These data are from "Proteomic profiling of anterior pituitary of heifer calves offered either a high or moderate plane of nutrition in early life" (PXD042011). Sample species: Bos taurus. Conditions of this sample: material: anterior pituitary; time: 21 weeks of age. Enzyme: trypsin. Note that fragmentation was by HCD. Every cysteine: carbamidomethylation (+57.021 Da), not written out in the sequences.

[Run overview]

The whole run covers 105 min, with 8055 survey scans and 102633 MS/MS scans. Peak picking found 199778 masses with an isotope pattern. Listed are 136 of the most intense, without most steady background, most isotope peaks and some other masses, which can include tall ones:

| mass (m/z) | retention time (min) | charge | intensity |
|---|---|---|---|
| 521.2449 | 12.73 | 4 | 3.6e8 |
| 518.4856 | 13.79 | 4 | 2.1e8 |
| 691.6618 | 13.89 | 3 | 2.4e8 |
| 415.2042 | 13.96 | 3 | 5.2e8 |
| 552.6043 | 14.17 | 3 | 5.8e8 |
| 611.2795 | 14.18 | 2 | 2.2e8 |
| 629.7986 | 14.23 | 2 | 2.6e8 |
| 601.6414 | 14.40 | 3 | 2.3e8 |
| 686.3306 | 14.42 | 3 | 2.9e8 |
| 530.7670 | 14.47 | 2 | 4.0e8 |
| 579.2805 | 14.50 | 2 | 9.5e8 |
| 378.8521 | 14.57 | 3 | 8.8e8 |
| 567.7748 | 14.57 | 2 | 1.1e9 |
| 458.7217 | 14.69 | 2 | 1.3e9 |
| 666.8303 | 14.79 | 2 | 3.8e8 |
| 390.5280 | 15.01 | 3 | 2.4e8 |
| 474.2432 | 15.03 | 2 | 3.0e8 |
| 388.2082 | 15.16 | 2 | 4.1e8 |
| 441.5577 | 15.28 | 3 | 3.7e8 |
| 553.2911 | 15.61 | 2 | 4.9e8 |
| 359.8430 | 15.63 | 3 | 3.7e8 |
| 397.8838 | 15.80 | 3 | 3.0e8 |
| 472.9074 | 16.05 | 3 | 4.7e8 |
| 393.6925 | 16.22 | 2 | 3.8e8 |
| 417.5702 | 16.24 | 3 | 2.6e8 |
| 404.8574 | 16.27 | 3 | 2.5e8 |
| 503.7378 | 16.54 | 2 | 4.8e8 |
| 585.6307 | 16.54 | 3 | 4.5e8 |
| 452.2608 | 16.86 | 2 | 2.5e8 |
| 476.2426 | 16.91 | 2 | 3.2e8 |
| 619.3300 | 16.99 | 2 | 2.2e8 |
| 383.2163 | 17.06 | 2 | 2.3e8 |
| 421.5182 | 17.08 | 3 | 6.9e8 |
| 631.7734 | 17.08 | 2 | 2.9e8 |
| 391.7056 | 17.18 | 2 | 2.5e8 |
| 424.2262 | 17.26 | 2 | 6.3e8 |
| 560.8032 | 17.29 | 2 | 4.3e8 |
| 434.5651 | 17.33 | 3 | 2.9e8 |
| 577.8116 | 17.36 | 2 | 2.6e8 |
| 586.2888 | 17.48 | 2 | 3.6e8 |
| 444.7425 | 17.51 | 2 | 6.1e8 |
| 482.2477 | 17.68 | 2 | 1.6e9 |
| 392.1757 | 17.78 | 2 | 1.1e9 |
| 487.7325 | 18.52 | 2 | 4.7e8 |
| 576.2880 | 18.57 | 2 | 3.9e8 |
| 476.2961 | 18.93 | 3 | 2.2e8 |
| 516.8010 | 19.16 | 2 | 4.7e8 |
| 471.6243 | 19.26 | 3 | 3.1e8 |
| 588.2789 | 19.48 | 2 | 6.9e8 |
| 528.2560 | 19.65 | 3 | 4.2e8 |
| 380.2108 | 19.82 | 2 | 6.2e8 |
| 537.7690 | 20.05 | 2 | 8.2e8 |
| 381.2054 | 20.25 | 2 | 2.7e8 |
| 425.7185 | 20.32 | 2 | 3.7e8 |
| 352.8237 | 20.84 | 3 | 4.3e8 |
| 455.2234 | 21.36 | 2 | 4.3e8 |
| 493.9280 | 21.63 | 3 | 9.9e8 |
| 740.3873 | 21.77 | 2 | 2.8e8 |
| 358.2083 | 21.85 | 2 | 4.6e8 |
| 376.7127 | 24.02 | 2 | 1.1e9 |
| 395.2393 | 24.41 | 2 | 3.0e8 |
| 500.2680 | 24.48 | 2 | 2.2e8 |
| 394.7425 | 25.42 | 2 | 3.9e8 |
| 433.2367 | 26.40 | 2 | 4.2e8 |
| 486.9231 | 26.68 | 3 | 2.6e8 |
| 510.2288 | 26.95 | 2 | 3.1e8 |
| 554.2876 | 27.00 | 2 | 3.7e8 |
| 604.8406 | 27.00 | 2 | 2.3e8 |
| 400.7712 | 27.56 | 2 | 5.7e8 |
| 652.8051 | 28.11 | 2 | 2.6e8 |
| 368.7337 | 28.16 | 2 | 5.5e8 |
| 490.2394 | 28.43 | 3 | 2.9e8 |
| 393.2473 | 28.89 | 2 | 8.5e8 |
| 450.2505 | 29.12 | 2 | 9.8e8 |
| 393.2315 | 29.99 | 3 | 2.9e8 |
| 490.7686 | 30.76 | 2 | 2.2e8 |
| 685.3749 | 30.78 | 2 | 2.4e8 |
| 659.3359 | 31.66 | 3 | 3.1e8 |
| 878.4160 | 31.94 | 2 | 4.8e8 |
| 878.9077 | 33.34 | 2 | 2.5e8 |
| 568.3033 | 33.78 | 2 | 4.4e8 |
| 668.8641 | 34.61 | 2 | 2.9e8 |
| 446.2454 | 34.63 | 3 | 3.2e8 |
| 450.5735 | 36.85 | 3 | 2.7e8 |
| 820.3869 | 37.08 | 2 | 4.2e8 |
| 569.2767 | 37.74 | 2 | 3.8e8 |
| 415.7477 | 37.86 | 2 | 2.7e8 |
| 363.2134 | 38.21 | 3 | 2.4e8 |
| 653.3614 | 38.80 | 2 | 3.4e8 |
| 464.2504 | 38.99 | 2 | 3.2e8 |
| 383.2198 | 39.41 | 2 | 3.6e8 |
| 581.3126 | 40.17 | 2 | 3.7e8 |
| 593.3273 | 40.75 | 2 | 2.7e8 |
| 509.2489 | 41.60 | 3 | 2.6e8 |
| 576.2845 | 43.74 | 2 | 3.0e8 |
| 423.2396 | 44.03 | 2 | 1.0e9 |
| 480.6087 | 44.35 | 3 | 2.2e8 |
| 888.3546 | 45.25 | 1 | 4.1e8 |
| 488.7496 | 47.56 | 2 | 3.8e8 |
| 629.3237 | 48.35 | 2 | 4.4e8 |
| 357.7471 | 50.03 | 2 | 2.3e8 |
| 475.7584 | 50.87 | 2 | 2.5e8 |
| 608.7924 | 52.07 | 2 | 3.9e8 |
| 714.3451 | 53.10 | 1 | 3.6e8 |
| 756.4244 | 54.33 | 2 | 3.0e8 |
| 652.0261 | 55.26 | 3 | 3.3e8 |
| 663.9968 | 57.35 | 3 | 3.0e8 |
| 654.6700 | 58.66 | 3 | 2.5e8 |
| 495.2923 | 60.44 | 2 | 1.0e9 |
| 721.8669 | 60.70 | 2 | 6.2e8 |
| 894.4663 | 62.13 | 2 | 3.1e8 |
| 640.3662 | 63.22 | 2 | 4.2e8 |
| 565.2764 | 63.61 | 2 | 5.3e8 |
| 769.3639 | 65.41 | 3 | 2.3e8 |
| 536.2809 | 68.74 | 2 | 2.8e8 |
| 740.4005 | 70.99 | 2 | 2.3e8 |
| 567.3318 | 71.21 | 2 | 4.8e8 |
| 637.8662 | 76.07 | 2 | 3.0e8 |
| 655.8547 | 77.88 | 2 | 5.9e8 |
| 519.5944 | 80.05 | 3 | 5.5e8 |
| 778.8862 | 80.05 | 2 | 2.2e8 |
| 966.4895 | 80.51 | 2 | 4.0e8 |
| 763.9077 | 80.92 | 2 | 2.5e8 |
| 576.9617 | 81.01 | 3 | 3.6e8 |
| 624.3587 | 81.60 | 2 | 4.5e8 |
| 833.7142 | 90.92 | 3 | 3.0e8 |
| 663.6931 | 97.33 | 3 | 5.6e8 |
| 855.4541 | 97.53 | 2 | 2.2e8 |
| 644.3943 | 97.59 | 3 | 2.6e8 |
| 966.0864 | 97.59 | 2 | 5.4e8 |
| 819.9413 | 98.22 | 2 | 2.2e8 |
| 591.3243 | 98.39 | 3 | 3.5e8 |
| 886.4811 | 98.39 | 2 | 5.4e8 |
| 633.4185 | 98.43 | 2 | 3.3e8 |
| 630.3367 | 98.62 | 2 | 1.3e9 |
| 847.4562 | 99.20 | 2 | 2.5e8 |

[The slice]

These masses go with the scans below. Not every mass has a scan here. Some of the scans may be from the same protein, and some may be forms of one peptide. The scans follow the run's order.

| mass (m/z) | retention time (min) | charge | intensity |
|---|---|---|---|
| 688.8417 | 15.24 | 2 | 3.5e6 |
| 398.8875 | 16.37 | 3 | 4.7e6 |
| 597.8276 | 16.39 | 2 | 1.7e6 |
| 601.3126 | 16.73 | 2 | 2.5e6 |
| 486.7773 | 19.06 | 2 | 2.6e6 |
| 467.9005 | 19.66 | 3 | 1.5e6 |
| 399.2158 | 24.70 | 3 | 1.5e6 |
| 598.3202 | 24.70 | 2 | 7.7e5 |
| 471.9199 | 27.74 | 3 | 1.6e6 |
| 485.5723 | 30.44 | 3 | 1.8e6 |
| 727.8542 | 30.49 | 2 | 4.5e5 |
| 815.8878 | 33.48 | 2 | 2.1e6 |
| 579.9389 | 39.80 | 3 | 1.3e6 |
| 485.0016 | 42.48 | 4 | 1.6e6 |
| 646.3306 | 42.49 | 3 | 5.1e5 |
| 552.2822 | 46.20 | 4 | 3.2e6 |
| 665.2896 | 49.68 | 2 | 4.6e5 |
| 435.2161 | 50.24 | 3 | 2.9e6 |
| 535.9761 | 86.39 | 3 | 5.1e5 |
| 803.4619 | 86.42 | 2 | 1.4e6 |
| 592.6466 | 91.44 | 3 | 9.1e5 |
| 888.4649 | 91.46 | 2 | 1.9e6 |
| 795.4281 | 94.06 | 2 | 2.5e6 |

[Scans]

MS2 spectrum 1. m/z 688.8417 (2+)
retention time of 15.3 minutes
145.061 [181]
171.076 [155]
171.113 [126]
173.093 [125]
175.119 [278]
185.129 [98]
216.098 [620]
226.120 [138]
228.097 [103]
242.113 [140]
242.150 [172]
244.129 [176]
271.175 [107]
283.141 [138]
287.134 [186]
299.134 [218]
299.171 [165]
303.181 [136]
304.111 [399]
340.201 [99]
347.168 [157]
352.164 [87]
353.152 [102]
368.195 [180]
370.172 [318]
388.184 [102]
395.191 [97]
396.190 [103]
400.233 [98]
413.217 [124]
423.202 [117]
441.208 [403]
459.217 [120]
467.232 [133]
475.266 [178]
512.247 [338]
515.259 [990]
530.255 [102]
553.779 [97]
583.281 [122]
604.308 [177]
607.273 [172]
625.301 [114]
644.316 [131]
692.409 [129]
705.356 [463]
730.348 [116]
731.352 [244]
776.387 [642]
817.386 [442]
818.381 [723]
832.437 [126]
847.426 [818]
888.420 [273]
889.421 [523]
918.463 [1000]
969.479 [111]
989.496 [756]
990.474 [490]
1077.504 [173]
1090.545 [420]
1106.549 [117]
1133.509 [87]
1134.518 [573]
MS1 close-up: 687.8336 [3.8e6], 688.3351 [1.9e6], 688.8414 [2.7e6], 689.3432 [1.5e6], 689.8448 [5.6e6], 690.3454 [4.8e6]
Ion assignments:
* 175.119 = y1 +R
* 303.181 = y2 +Q
* 475.266 = y4 +TA
* 604.308 = y5 +E
* 705.356 = y6 +T
* 776.387 = y7 +A
* 847.426 = y8 +A
* 918.463 = y9 +A
* 989.496 = y10 +A
* 1090.545 = y11 +T
* 145.061 = b2 +SG
* 216.098 = b3 +A
* 287.134 = b4 +A
* 388.184 = b5 +T
* 459.217 = b6 +A
* 530.255 = b7 +A
* 370.172 = b5-H2O
* 441.208 = b6-H2O
* 512.247 = b7-H2O
* 583.281 = b8-H2O
* 173.093 = internal AT
* 226.120 = internal AAT-H2O
* 244.129 = internal AAT
Peptide matches:
#1 SGAATAAAATETAQR	0.99
Protein: Ferrochelatase, mitochondrial (FECH, P22600)

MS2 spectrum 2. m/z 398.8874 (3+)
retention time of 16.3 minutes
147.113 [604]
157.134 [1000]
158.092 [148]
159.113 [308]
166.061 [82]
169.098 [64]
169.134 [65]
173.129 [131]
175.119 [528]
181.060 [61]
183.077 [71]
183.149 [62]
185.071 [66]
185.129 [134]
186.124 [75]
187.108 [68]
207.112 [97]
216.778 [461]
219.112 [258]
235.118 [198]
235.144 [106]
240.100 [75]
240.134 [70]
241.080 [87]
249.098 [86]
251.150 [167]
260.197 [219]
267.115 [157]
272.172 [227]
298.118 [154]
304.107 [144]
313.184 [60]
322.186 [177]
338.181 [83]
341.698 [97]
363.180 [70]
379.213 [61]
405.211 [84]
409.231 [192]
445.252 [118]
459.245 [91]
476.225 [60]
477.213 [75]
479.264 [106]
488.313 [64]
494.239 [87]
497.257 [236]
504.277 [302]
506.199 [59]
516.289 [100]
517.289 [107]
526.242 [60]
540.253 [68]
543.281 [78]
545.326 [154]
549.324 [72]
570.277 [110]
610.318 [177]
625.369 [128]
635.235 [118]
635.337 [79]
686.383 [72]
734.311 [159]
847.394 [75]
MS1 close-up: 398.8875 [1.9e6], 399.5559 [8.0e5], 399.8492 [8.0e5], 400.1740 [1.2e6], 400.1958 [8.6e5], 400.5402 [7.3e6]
Ion assignments:
* 147.113 = y1 +K
* 260.197 = y2 +L
* 488.313 = y4 +EV
* 625.369 = y5 +H
* 185.129 = b2 +AL
* 313.184 = b3 +Q
* 570.277 = b5 +EQ
* 497.257 = y8-NH3^2
* 157.134 = a2
* 479.264 = internal HEVL
* 494.239 = internal QHEV
Peptide matches:
#1 ALQEQHEVLK	0.99
Protein: Periplakin (PPL, F1N2K8)

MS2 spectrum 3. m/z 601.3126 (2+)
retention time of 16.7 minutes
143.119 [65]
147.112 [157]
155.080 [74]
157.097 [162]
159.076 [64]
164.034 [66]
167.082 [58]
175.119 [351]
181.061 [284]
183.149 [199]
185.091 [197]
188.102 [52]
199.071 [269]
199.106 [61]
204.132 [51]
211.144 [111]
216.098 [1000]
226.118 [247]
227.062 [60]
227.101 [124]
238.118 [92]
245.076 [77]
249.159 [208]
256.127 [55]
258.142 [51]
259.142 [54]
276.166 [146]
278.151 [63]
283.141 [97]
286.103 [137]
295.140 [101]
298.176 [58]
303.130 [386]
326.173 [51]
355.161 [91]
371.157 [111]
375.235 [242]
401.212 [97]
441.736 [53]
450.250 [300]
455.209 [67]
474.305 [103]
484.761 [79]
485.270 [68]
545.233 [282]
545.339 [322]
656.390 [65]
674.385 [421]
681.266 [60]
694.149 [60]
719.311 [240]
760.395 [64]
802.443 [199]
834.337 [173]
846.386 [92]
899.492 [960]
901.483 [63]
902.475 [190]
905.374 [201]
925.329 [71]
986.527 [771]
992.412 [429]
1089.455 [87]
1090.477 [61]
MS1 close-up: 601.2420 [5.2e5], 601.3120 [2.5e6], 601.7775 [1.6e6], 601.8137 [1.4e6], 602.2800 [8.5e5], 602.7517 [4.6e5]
Ion assignments:
* 175.119 = y1 +R
* 276.166 = y2 +T
* 375.235 = y3 +V
* 474.305 = y4 +V
* 545.339 = y5 +A
* 674.385 = y6 +E
* 802.443 = y7 +Q
* 899.492 = y8 +P
* 450.250 = y8^2
* 986.527 = y9 +S
* 216.098 = b2 +SQ
* 303.130 = b3 +S
* 259.142 = y2-NH3
* 441.736 = y8-NH3^2
* 484.761 = y9-H2O^2
* 199.071 = b2-NH3
* 286.103 = b3-NH3
* 188.102 = a2
* 157.097 = internal SP-CO
* 167.082 = internal SP-H2O
* 185.091 = internal SP
* 226.118 = internal PQ
* 355.161 = internal PQE
Peptide matches:
#1 SQSPQEAVVTR	0.99
Protein: Periplakin (PPL, F1N2K8)

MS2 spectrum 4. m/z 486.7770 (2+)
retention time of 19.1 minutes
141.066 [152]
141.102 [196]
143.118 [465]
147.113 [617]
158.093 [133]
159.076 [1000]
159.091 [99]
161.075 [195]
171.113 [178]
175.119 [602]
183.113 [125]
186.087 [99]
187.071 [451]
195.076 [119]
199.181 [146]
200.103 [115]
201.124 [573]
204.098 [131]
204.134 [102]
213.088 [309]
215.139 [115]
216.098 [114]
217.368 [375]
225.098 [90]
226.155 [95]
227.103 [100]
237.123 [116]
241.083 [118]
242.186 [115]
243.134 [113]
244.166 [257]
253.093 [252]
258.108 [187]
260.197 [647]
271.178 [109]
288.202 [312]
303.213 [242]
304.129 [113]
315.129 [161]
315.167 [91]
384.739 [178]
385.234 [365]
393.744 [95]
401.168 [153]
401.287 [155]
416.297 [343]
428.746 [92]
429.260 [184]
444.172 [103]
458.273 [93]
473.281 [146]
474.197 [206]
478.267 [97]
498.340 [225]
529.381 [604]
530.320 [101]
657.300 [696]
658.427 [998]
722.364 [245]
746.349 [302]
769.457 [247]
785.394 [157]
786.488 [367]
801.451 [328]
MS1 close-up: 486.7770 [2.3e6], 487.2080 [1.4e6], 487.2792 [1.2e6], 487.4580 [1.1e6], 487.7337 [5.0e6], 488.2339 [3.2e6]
Ion assignments:
* 147.113 = y1 +K
* 303.213 = y2 +R
* 416.297 = y3 +L
* 529.381 = y4 +L
* 658.427 = y5 +E
* 786.488 = y6 +Q
* 393.744 = y6^2
* 429.260 = y7^2 +A
* 187.071 = b2 +DA
* 315.129 = b3 +Q
* 444.172 = b4 +E
* 769.457 = y6-NH3
* 384.739 = y6-H2O^2
* 385.234 = y6-NH3^2
* 159.076 = a2
* 478.267 = precursor-NH3^2
Peptide matches:
#1 DAQELLRK	0.99
Protein: Periplakin (PPL, F1N2K8)

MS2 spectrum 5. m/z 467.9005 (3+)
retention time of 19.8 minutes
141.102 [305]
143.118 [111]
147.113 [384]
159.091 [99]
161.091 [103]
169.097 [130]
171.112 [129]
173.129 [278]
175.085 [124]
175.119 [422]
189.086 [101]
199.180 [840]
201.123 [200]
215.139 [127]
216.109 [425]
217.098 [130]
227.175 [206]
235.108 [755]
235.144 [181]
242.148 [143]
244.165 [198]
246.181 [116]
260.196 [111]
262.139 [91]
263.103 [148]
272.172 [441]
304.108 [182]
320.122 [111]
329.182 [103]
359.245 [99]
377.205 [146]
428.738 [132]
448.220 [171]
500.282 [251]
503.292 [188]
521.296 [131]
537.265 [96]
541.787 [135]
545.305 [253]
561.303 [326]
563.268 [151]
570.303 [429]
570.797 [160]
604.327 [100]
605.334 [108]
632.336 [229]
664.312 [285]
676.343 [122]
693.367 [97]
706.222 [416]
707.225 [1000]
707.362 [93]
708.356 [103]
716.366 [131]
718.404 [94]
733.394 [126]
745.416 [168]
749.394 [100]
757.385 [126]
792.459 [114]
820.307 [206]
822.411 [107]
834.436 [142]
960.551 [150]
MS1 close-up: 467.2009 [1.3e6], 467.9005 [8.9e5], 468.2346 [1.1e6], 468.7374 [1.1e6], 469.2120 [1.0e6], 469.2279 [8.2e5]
Ion assignments:
* 175.119 = y1 +R
* 428.738 = y8^2
* 541.787 = y10^2 +PE
* 570.303 = y11^2 +G
* 263.103 = b2 +DF
* 320.122 = b3 +G
* 561.303 = y11-H2O^2
* 235.108 = a2
Peptide matches:
#1 DFGPEAARPQTGR	0.90
Protein: Sclerostin (SOST, Q9BG79)

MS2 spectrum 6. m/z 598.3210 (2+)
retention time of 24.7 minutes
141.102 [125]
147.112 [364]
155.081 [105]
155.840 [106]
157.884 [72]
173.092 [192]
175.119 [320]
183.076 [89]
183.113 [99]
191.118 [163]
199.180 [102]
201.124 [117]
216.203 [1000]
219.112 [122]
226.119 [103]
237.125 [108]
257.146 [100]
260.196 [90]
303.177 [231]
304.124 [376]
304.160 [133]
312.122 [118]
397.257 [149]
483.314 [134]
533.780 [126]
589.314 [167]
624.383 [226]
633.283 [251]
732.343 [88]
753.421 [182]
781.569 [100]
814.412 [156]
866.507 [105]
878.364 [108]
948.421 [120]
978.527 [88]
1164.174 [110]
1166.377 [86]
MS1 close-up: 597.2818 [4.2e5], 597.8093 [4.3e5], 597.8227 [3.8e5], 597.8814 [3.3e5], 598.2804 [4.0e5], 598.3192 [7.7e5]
Ion assignments:
* 147.112 = y1 +K
* 260.196 = y2 +L
* 397.257 = y3 +H
* 624.383 = y5 +VQ
* 753.421 = y6 +E
* 866.507 = y7 +L
* 978.527 = y8-NH3
* 183.076 = b2-H2O
* 312.122 = b3-H2O
* 173.092 = a2
* 589.314 = precursor-H2O^2
Peptide matches:
#1 EAELEVQHLK	0.99
Protein: Periplakin (PPL, F1N2K8)

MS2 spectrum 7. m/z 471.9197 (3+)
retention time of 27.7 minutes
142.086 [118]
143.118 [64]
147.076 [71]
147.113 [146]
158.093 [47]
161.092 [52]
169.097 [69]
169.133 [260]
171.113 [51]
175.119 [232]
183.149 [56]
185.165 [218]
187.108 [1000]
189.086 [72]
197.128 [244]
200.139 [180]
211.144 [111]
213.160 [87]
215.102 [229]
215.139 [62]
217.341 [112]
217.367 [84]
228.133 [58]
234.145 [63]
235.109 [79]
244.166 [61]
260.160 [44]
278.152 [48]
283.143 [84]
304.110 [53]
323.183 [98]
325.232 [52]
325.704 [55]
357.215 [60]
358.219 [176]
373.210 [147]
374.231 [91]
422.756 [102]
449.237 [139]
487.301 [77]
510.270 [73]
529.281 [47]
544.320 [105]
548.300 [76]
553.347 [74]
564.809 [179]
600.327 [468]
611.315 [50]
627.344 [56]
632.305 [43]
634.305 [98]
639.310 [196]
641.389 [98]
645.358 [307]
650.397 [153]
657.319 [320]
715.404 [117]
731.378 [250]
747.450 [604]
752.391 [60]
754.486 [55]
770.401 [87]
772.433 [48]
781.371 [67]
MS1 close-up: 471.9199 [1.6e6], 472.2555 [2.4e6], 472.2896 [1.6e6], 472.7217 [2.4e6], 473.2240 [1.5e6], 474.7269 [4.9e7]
Ion assignments:
* 175.119 = y1 +R
* 487.301 = y4 +ALQ
* 544.320 = y5 +G
* 772.433 = y7 +EV
* 564.809 = y10^2 +AER
* 600.327 = y11^2 +A
* 215.102 = b2 +DV
* 158.093 = y1-NH3
* 611.315 = b12-H2O^2
* 187.108 = a2
* 228.133 = internal VGA
Peptide matches:
#1 DVAAEREVGALQR	0.99
Protein: Periplakin (PPL, F1N2K8)
Further peaks fit a co-eluting peptide: EIREELPVNTSK [z=3] - y1 147.113, y2 234.145, y4 449.237, y5 548.300, y6 645.358, b5 657.319, b6 770.401

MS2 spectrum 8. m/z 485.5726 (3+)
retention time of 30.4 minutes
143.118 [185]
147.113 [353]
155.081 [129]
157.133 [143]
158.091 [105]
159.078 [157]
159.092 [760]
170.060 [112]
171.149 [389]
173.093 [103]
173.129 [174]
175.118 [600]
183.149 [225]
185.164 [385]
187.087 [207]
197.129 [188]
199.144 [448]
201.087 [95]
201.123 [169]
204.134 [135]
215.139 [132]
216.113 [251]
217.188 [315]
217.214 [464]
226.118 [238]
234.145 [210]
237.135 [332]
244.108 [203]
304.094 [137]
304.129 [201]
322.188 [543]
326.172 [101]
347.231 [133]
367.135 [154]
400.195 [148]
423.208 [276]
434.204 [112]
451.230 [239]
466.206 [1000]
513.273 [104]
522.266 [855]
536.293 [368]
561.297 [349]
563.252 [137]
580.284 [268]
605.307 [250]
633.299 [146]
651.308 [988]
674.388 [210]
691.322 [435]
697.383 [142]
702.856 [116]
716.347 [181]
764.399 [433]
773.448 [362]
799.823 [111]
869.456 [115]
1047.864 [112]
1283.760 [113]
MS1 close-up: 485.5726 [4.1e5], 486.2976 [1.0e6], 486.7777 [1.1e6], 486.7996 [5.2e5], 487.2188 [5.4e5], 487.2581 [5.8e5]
Ion assignments:
* 175.118 = y1 +R
* 322.188 = y2 +F
* 451.230 = y3 +E
* 226.118 = y3^2
* 522.266 = y4 +A
* 651.308 = y5 +E
* 764.399 = y6 +L
* 237.135 = b2 +VH
* 466.206 = b4 +ND
* 563.252 = b5 +P
* 691.322 = b6 +Q
* 158.091 = y1-NH3
* 434.204 = y3-NH3
* 633.299 = y5-H2O
* 367.135 = internal HND
Peptide matches:
#1 VHNDPQLEAEFR	0.99
Protein: Periplakin (PPL, F1N2K8)

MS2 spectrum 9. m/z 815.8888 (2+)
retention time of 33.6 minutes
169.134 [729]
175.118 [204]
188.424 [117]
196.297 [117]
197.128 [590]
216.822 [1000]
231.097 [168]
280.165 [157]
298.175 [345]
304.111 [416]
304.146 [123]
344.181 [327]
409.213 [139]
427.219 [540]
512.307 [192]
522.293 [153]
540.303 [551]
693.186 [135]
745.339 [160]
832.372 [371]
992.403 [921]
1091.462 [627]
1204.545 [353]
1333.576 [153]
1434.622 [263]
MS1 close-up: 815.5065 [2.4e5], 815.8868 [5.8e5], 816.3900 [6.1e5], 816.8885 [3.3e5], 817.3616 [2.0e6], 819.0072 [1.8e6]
Ion assignments:
* 175.118 = y1 +R
* 745.339 = y7
* 832.372 = y8 +S
* 992.403 = y9 +C
* 1091.462 = y10 +V
* 1204.545 = y11 +L
* 1333.576 = y12 +E
* 1434.622 = y13 +T
* 197.128 = b2 +PV
* 298.175 = b3 +T
* 427.219 = b4 +E
* 540.303 = b5 +L
* 280.165 = b3-H2O
* 409.213 = b4-H2O
* 522.293 = b5-H2O
* 169.134 = a2
* 512.307 = a5
* 231.097 = internal TE
* 344.181 = internal TEL
Peptide matches:
#1 PVTELVCSGQCGPAR	0.99
Protein: Sclerostin (SOST, Q9BG79)

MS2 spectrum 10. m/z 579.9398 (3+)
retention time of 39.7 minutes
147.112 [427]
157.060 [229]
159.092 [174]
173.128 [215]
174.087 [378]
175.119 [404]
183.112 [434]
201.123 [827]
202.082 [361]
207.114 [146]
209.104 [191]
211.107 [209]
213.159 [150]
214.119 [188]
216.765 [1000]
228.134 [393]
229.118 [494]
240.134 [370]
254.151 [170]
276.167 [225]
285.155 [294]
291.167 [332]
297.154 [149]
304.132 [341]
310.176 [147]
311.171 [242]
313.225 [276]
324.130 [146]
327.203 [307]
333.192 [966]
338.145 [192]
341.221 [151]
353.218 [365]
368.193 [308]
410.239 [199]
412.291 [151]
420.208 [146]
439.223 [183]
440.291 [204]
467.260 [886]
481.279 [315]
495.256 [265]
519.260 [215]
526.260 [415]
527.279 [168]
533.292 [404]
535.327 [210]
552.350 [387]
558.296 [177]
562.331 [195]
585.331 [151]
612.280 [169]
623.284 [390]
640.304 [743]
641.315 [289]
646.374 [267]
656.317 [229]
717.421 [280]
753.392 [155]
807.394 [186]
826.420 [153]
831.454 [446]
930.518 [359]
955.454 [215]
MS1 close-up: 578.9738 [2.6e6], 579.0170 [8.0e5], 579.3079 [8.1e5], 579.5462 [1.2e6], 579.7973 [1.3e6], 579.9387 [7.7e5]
Ion assignments:
* 147.112 = y1 +K
* 333.192 = y2 +W
* 519.260 = y4 +AD
* 656.317 = y5 +H
* 826.420 = y7 +AV
* 955.454 = y8 +E
* 612.280 = y10^2 +HM
* 202.082 = b2 +NS
* 297.154 = b3-H2O
* 174.087 = a2
* 159.092 = immonium W
Peptide matches:
#1 NSIEAHMEAVHADWK	0.99
Protein: Periplakin (PPL, F1N2K8)
Further peaks fit a co-eluting peptide: EVVNAIIESGK [z=2] - b2 229.118, y3 291.167, y4 420.208, y5 533.292, y6 646.374, y8 831.454

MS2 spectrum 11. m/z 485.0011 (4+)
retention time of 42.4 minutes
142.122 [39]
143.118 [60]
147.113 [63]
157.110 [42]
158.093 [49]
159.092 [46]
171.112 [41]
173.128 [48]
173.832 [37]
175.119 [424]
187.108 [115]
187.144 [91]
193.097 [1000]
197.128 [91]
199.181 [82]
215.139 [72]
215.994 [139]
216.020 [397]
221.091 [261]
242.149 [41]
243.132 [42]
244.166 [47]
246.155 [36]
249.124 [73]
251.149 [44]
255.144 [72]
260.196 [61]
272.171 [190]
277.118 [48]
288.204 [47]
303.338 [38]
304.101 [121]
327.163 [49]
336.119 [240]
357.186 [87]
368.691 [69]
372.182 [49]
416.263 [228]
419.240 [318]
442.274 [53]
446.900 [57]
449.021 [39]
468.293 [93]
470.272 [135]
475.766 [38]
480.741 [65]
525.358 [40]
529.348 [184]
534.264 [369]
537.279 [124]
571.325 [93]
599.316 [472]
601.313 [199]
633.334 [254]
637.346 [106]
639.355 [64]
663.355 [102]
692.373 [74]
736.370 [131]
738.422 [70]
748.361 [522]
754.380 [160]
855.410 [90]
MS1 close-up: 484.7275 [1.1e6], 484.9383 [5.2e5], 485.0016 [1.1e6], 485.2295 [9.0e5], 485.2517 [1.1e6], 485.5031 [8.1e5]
Ion assignments:
* 175.119 = y1 +R
* 480.741 = y7^2
* 537.279 = y8^2 +L
* 601.313 = y9^2 +Q
* 446.900 = y10^3 +H
* 357.186 = b3 +RAE
* 470.272 = b4 +L
* 599.316 = b5 +E
* 736.370 = b6 +H
* 368.691 = b6^2
* 157.110 = y1-H2O
* 158.093 = y1-NH3
* 442.274 = a4
Peptide matches:
#1 RAELEHQLEELERER	0.99
Protein: Periplakin (PPL, F1N2K8)
Further peaks fit a co-eluting peptide: GYDVDFPR [z=2] - b2 221.091, y2 272.171, b3 336.119, y3 419.240, y4 534.264, y5 633.334, y6 748.361

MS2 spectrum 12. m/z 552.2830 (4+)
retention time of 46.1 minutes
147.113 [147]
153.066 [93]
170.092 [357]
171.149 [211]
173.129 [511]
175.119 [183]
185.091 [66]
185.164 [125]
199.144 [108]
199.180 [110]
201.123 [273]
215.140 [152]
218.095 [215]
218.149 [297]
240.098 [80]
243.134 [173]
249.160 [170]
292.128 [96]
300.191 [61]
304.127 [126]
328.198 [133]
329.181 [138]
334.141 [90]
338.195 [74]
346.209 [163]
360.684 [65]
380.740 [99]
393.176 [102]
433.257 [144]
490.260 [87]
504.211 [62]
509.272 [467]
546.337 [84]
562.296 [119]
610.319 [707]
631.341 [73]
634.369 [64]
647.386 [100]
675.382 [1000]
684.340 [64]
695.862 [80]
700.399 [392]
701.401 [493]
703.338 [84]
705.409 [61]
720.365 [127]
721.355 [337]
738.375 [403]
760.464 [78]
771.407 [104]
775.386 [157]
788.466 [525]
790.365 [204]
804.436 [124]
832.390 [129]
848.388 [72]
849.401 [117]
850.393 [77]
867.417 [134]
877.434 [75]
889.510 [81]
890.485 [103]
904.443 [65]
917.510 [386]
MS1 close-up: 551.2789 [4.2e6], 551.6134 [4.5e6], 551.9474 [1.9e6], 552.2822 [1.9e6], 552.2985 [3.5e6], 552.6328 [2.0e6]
Ion assignments:
* 175.119 = y1 +R
* 684.340 = y12^2
* 790.365 = y14^2 +PD
* 904.443 = y16^2 +ID
* 201.123 = b2 +SI
* 300.191 = b3 +V
* 173.129 = a2
Peptide matches:
#1 SIVVIDPDSGRELSPEEAHR	0.90
Protein: Periplakin (PPL, F1N2K8)
Further peaks fit a co-eluting peptide: LYRLELEQTYQAK [z=3] - y1 147.113, y2 218.149, y3 346.209, b3 433.257, y4 509.272, b4 546.337, y5 610.319, b5 675.382, y6 738.375, b6 788.466, y7 867.417, b7 917.510

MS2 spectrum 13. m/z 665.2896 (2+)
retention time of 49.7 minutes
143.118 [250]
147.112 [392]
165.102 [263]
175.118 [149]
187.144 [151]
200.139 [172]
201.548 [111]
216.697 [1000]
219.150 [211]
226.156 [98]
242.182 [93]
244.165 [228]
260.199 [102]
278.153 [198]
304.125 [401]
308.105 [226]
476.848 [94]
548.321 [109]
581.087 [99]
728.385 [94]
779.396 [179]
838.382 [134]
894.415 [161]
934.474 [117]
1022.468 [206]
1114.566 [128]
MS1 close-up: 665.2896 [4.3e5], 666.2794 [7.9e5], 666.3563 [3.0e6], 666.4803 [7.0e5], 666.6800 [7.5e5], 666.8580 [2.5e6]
Ion assignments:
* 175.118 = y1 +R
* 894.415 = y7
* 1022.468 = y8 +Q
* 308.105 = b2 +FC
Peptide matches:
#1 FCQDLPCFSR	0.90
Protein: Histone acetyltransferase type B catalytic subunit (HAT1, A0A3S5ZPM2)

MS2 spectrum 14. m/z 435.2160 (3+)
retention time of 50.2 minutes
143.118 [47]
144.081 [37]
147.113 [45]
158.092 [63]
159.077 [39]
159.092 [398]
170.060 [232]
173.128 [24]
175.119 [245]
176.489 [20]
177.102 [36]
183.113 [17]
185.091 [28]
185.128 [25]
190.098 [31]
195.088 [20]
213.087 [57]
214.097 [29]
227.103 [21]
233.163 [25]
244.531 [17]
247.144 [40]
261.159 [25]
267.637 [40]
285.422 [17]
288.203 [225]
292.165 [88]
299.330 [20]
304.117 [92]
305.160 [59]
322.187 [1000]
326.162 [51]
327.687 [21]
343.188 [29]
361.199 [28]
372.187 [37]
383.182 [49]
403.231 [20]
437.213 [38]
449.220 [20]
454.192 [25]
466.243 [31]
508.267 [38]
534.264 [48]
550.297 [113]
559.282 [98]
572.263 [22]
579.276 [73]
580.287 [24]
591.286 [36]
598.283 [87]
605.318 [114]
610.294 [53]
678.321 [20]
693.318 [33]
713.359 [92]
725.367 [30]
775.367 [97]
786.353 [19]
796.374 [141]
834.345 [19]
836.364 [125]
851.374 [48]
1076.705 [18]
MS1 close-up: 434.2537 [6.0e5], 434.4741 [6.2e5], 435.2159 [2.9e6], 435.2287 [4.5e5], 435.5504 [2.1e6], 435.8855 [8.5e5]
Ion assignments:
* 175.119 = y1 +R
* 322.187 = y2 +F
* 437.213 = y3 +D
* 534.264 = y4 +P
* 267.637 = y4^2
* 591.286 = y5 +G
* 678.321 = y6 +S
* 775.367 = y7 +P
* 466.243 = y8^2 +R
* 559.282 = y9^2 +W
* 713.359 = b5
* 158.092 = y1-NH3
* 305.160 = y2-NH3
* 185.091 = internal PS
* 213.087 = internal PD
* 343.188 = internal WR
* 454.192 = internal PSGPD
* 159.092 = immonium W
Peptide matches:
#1 WWRPSGPDFR	0.99
Protein: Sclerostin (SOST, Q9BG79)

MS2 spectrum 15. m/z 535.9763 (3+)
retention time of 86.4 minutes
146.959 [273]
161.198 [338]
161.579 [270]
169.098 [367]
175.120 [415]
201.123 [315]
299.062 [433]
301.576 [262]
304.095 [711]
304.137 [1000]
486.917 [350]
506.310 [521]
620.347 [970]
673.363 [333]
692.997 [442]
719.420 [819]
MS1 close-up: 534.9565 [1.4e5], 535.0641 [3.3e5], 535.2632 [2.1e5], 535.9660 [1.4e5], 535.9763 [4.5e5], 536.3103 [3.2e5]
Ion assignments:
* 175.120 = y1 +R
* 506.310 = y4 +ALF
* 620.347 = y5 +N
* 719.420 = y6 +V
* 169.098 = b2 +AP
* 673.363 = b8-H2O
Peptide matches:
#1 APLAPPGSPVVNALFR	0.90
Protein: Inositol-3-phosphate synthase 1 (ISYNA1, Q2NL29)

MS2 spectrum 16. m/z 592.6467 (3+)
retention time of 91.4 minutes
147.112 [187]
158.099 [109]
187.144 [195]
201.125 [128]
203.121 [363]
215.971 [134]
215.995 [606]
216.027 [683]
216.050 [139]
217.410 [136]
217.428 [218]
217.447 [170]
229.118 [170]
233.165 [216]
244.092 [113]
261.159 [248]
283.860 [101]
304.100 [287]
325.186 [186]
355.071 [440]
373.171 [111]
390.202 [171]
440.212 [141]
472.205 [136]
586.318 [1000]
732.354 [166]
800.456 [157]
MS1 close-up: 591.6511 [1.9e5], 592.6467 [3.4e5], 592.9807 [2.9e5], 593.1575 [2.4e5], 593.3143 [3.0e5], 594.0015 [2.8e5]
Ion assignments:
* 147.112 = y1 +K
* 390.202 = y3 +QD
* 586.318 = y5 +PV
* 800.456 = y7 +TL
* 261.159 = b2 +LF
* 732.354 = b6
* 373.171 = y3-NH3
* 233.165 = a2
* 325.186 = internal PVQ
* 440.212 = internal PVQD
* 472.205 = internal LDQD
Peptide matches:
#1 LFLDQDLMTLPVQDK	0.90
Protein: Ferrochelatase, mitochondrial (FECH, P22600)

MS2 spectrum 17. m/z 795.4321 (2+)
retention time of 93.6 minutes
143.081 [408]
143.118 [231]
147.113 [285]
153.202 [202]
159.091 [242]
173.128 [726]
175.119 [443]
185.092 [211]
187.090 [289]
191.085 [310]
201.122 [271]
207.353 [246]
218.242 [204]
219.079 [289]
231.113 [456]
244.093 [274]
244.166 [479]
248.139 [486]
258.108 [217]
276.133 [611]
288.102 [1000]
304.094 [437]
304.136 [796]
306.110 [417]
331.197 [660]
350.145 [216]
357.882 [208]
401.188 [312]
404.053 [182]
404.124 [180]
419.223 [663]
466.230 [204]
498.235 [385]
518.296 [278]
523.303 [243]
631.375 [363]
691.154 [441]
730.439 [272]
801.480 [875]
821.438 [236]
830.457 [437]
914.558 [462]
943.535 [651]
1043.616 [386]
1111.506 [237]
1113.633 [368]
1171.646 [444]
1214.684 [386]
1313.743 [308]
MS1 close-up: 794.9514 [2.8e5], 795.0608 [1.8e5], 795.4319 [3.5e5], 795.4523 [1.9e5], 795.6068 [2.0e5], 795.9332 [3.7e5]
Ion assignments:
* 147.113 = y1 +K
* 419.223 = y4 +SGQ
* 518.296 = y5 +V
* 631.375 = y6 +L
* 730.439 = y7 +V
* 801.480 = y8 +A
* 914.558 = y9 +L
* 1043.616 = y10 +E
* 219.079 = b2 +SM
* 306.110 = b3 +S
* 1171.646 = b11
* 288.102 = b3-H2O
* 401.188 = b4-H2O
* 191.085 = a2
Peptide matches:
#1 SMSIQELAVLVSGQK	0.99
Protein: Periplakin (PPL, F1N2K8)

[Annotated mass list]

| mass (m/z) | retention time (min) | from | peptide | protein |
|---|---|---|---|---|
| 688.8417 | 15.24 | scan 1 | SGAATAAAATETAQR | FECH |
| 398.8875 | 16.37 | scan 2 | ALQEQHEVLK | PPL |
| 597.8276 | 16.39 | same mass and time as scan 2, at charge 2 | ALQEQHEVLK | PPL |
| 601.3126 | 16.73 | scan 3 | SQSPQEAVVTR | PPL |
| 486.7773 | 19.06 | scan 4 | DAQELLRK | PPL |
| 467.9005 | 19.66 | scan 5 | DFGPEAARPQTGR | SOST |
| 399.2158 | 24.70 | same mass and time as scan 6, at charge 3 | EAELEVQHLK | PPL |
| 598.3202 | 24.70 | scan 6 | EAELEVQHLK | PPL |
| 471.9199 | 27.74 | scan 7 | DVAAEREVGALQR | PPL |
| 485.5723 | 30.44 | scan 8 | VHNDPQLEAEFR | PPL |
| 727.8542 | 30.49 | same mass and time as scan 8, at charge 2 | VHNDPQLEAEFR | PPL |
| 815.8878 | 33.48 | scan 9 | PVTELVCSGQCGPAR | SOST |
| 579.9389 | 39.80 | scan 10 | NSIEAHMEAVHADWK | PPL |
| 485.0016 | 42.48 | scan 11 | RAELEHQLEELERER | PPL |
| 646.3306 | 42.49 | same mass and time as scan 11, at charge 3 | RAELEHQLEELERER | PPL |
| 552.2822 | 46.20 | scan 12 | SIVVIDPDSGRELSPEEAHR | PPL |
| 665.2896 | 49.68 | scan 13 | FCQDLPCFSR | HAT1 |
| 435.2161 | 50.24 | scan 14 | WWRPSGPDFR | SOST |
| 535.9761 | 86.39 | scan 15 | APLAPPGSPVVNALFR | ISYNA1 |
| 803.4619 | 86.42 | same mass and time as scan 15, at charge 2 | APLAPPGSPVVNALFR | ISYNA1 |
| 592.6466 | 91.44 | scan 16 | LFLDQDLMTLPVQDK | FECH |
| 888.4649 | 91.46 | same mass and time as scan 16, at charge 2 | LFLDQDLMTLPVQDK | FECH |
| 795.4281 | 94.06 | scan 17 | SMSIQELAVLVSGQK | PPL |

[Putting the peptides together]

- Scans 1 and 16: 2 peptides of Ferrochelatase, mitochondrial (FECH, P22600). These scans cover residues 31-45 and 85-99 of its 416 residues.
- Scans 2, 3, 4, 6, 7, 8, 10, 11, 12 and 17: 10 peptides of Periplakin (PPL, F1N2K8). These scans cover residues 400-414, 442-449, 594-603, 1037-1047, 1172-1183, 1235-1247, 1508-1522, 1527-1536, 1772-1791 and 1857-1871 of its 1871 residues.
- Scans 5, 9 and 14: 3 peptides of Sclerostin (SOST, Q9BG79). These scans cover residues 98-112, 123-132 and 180-192 of its 212 residues.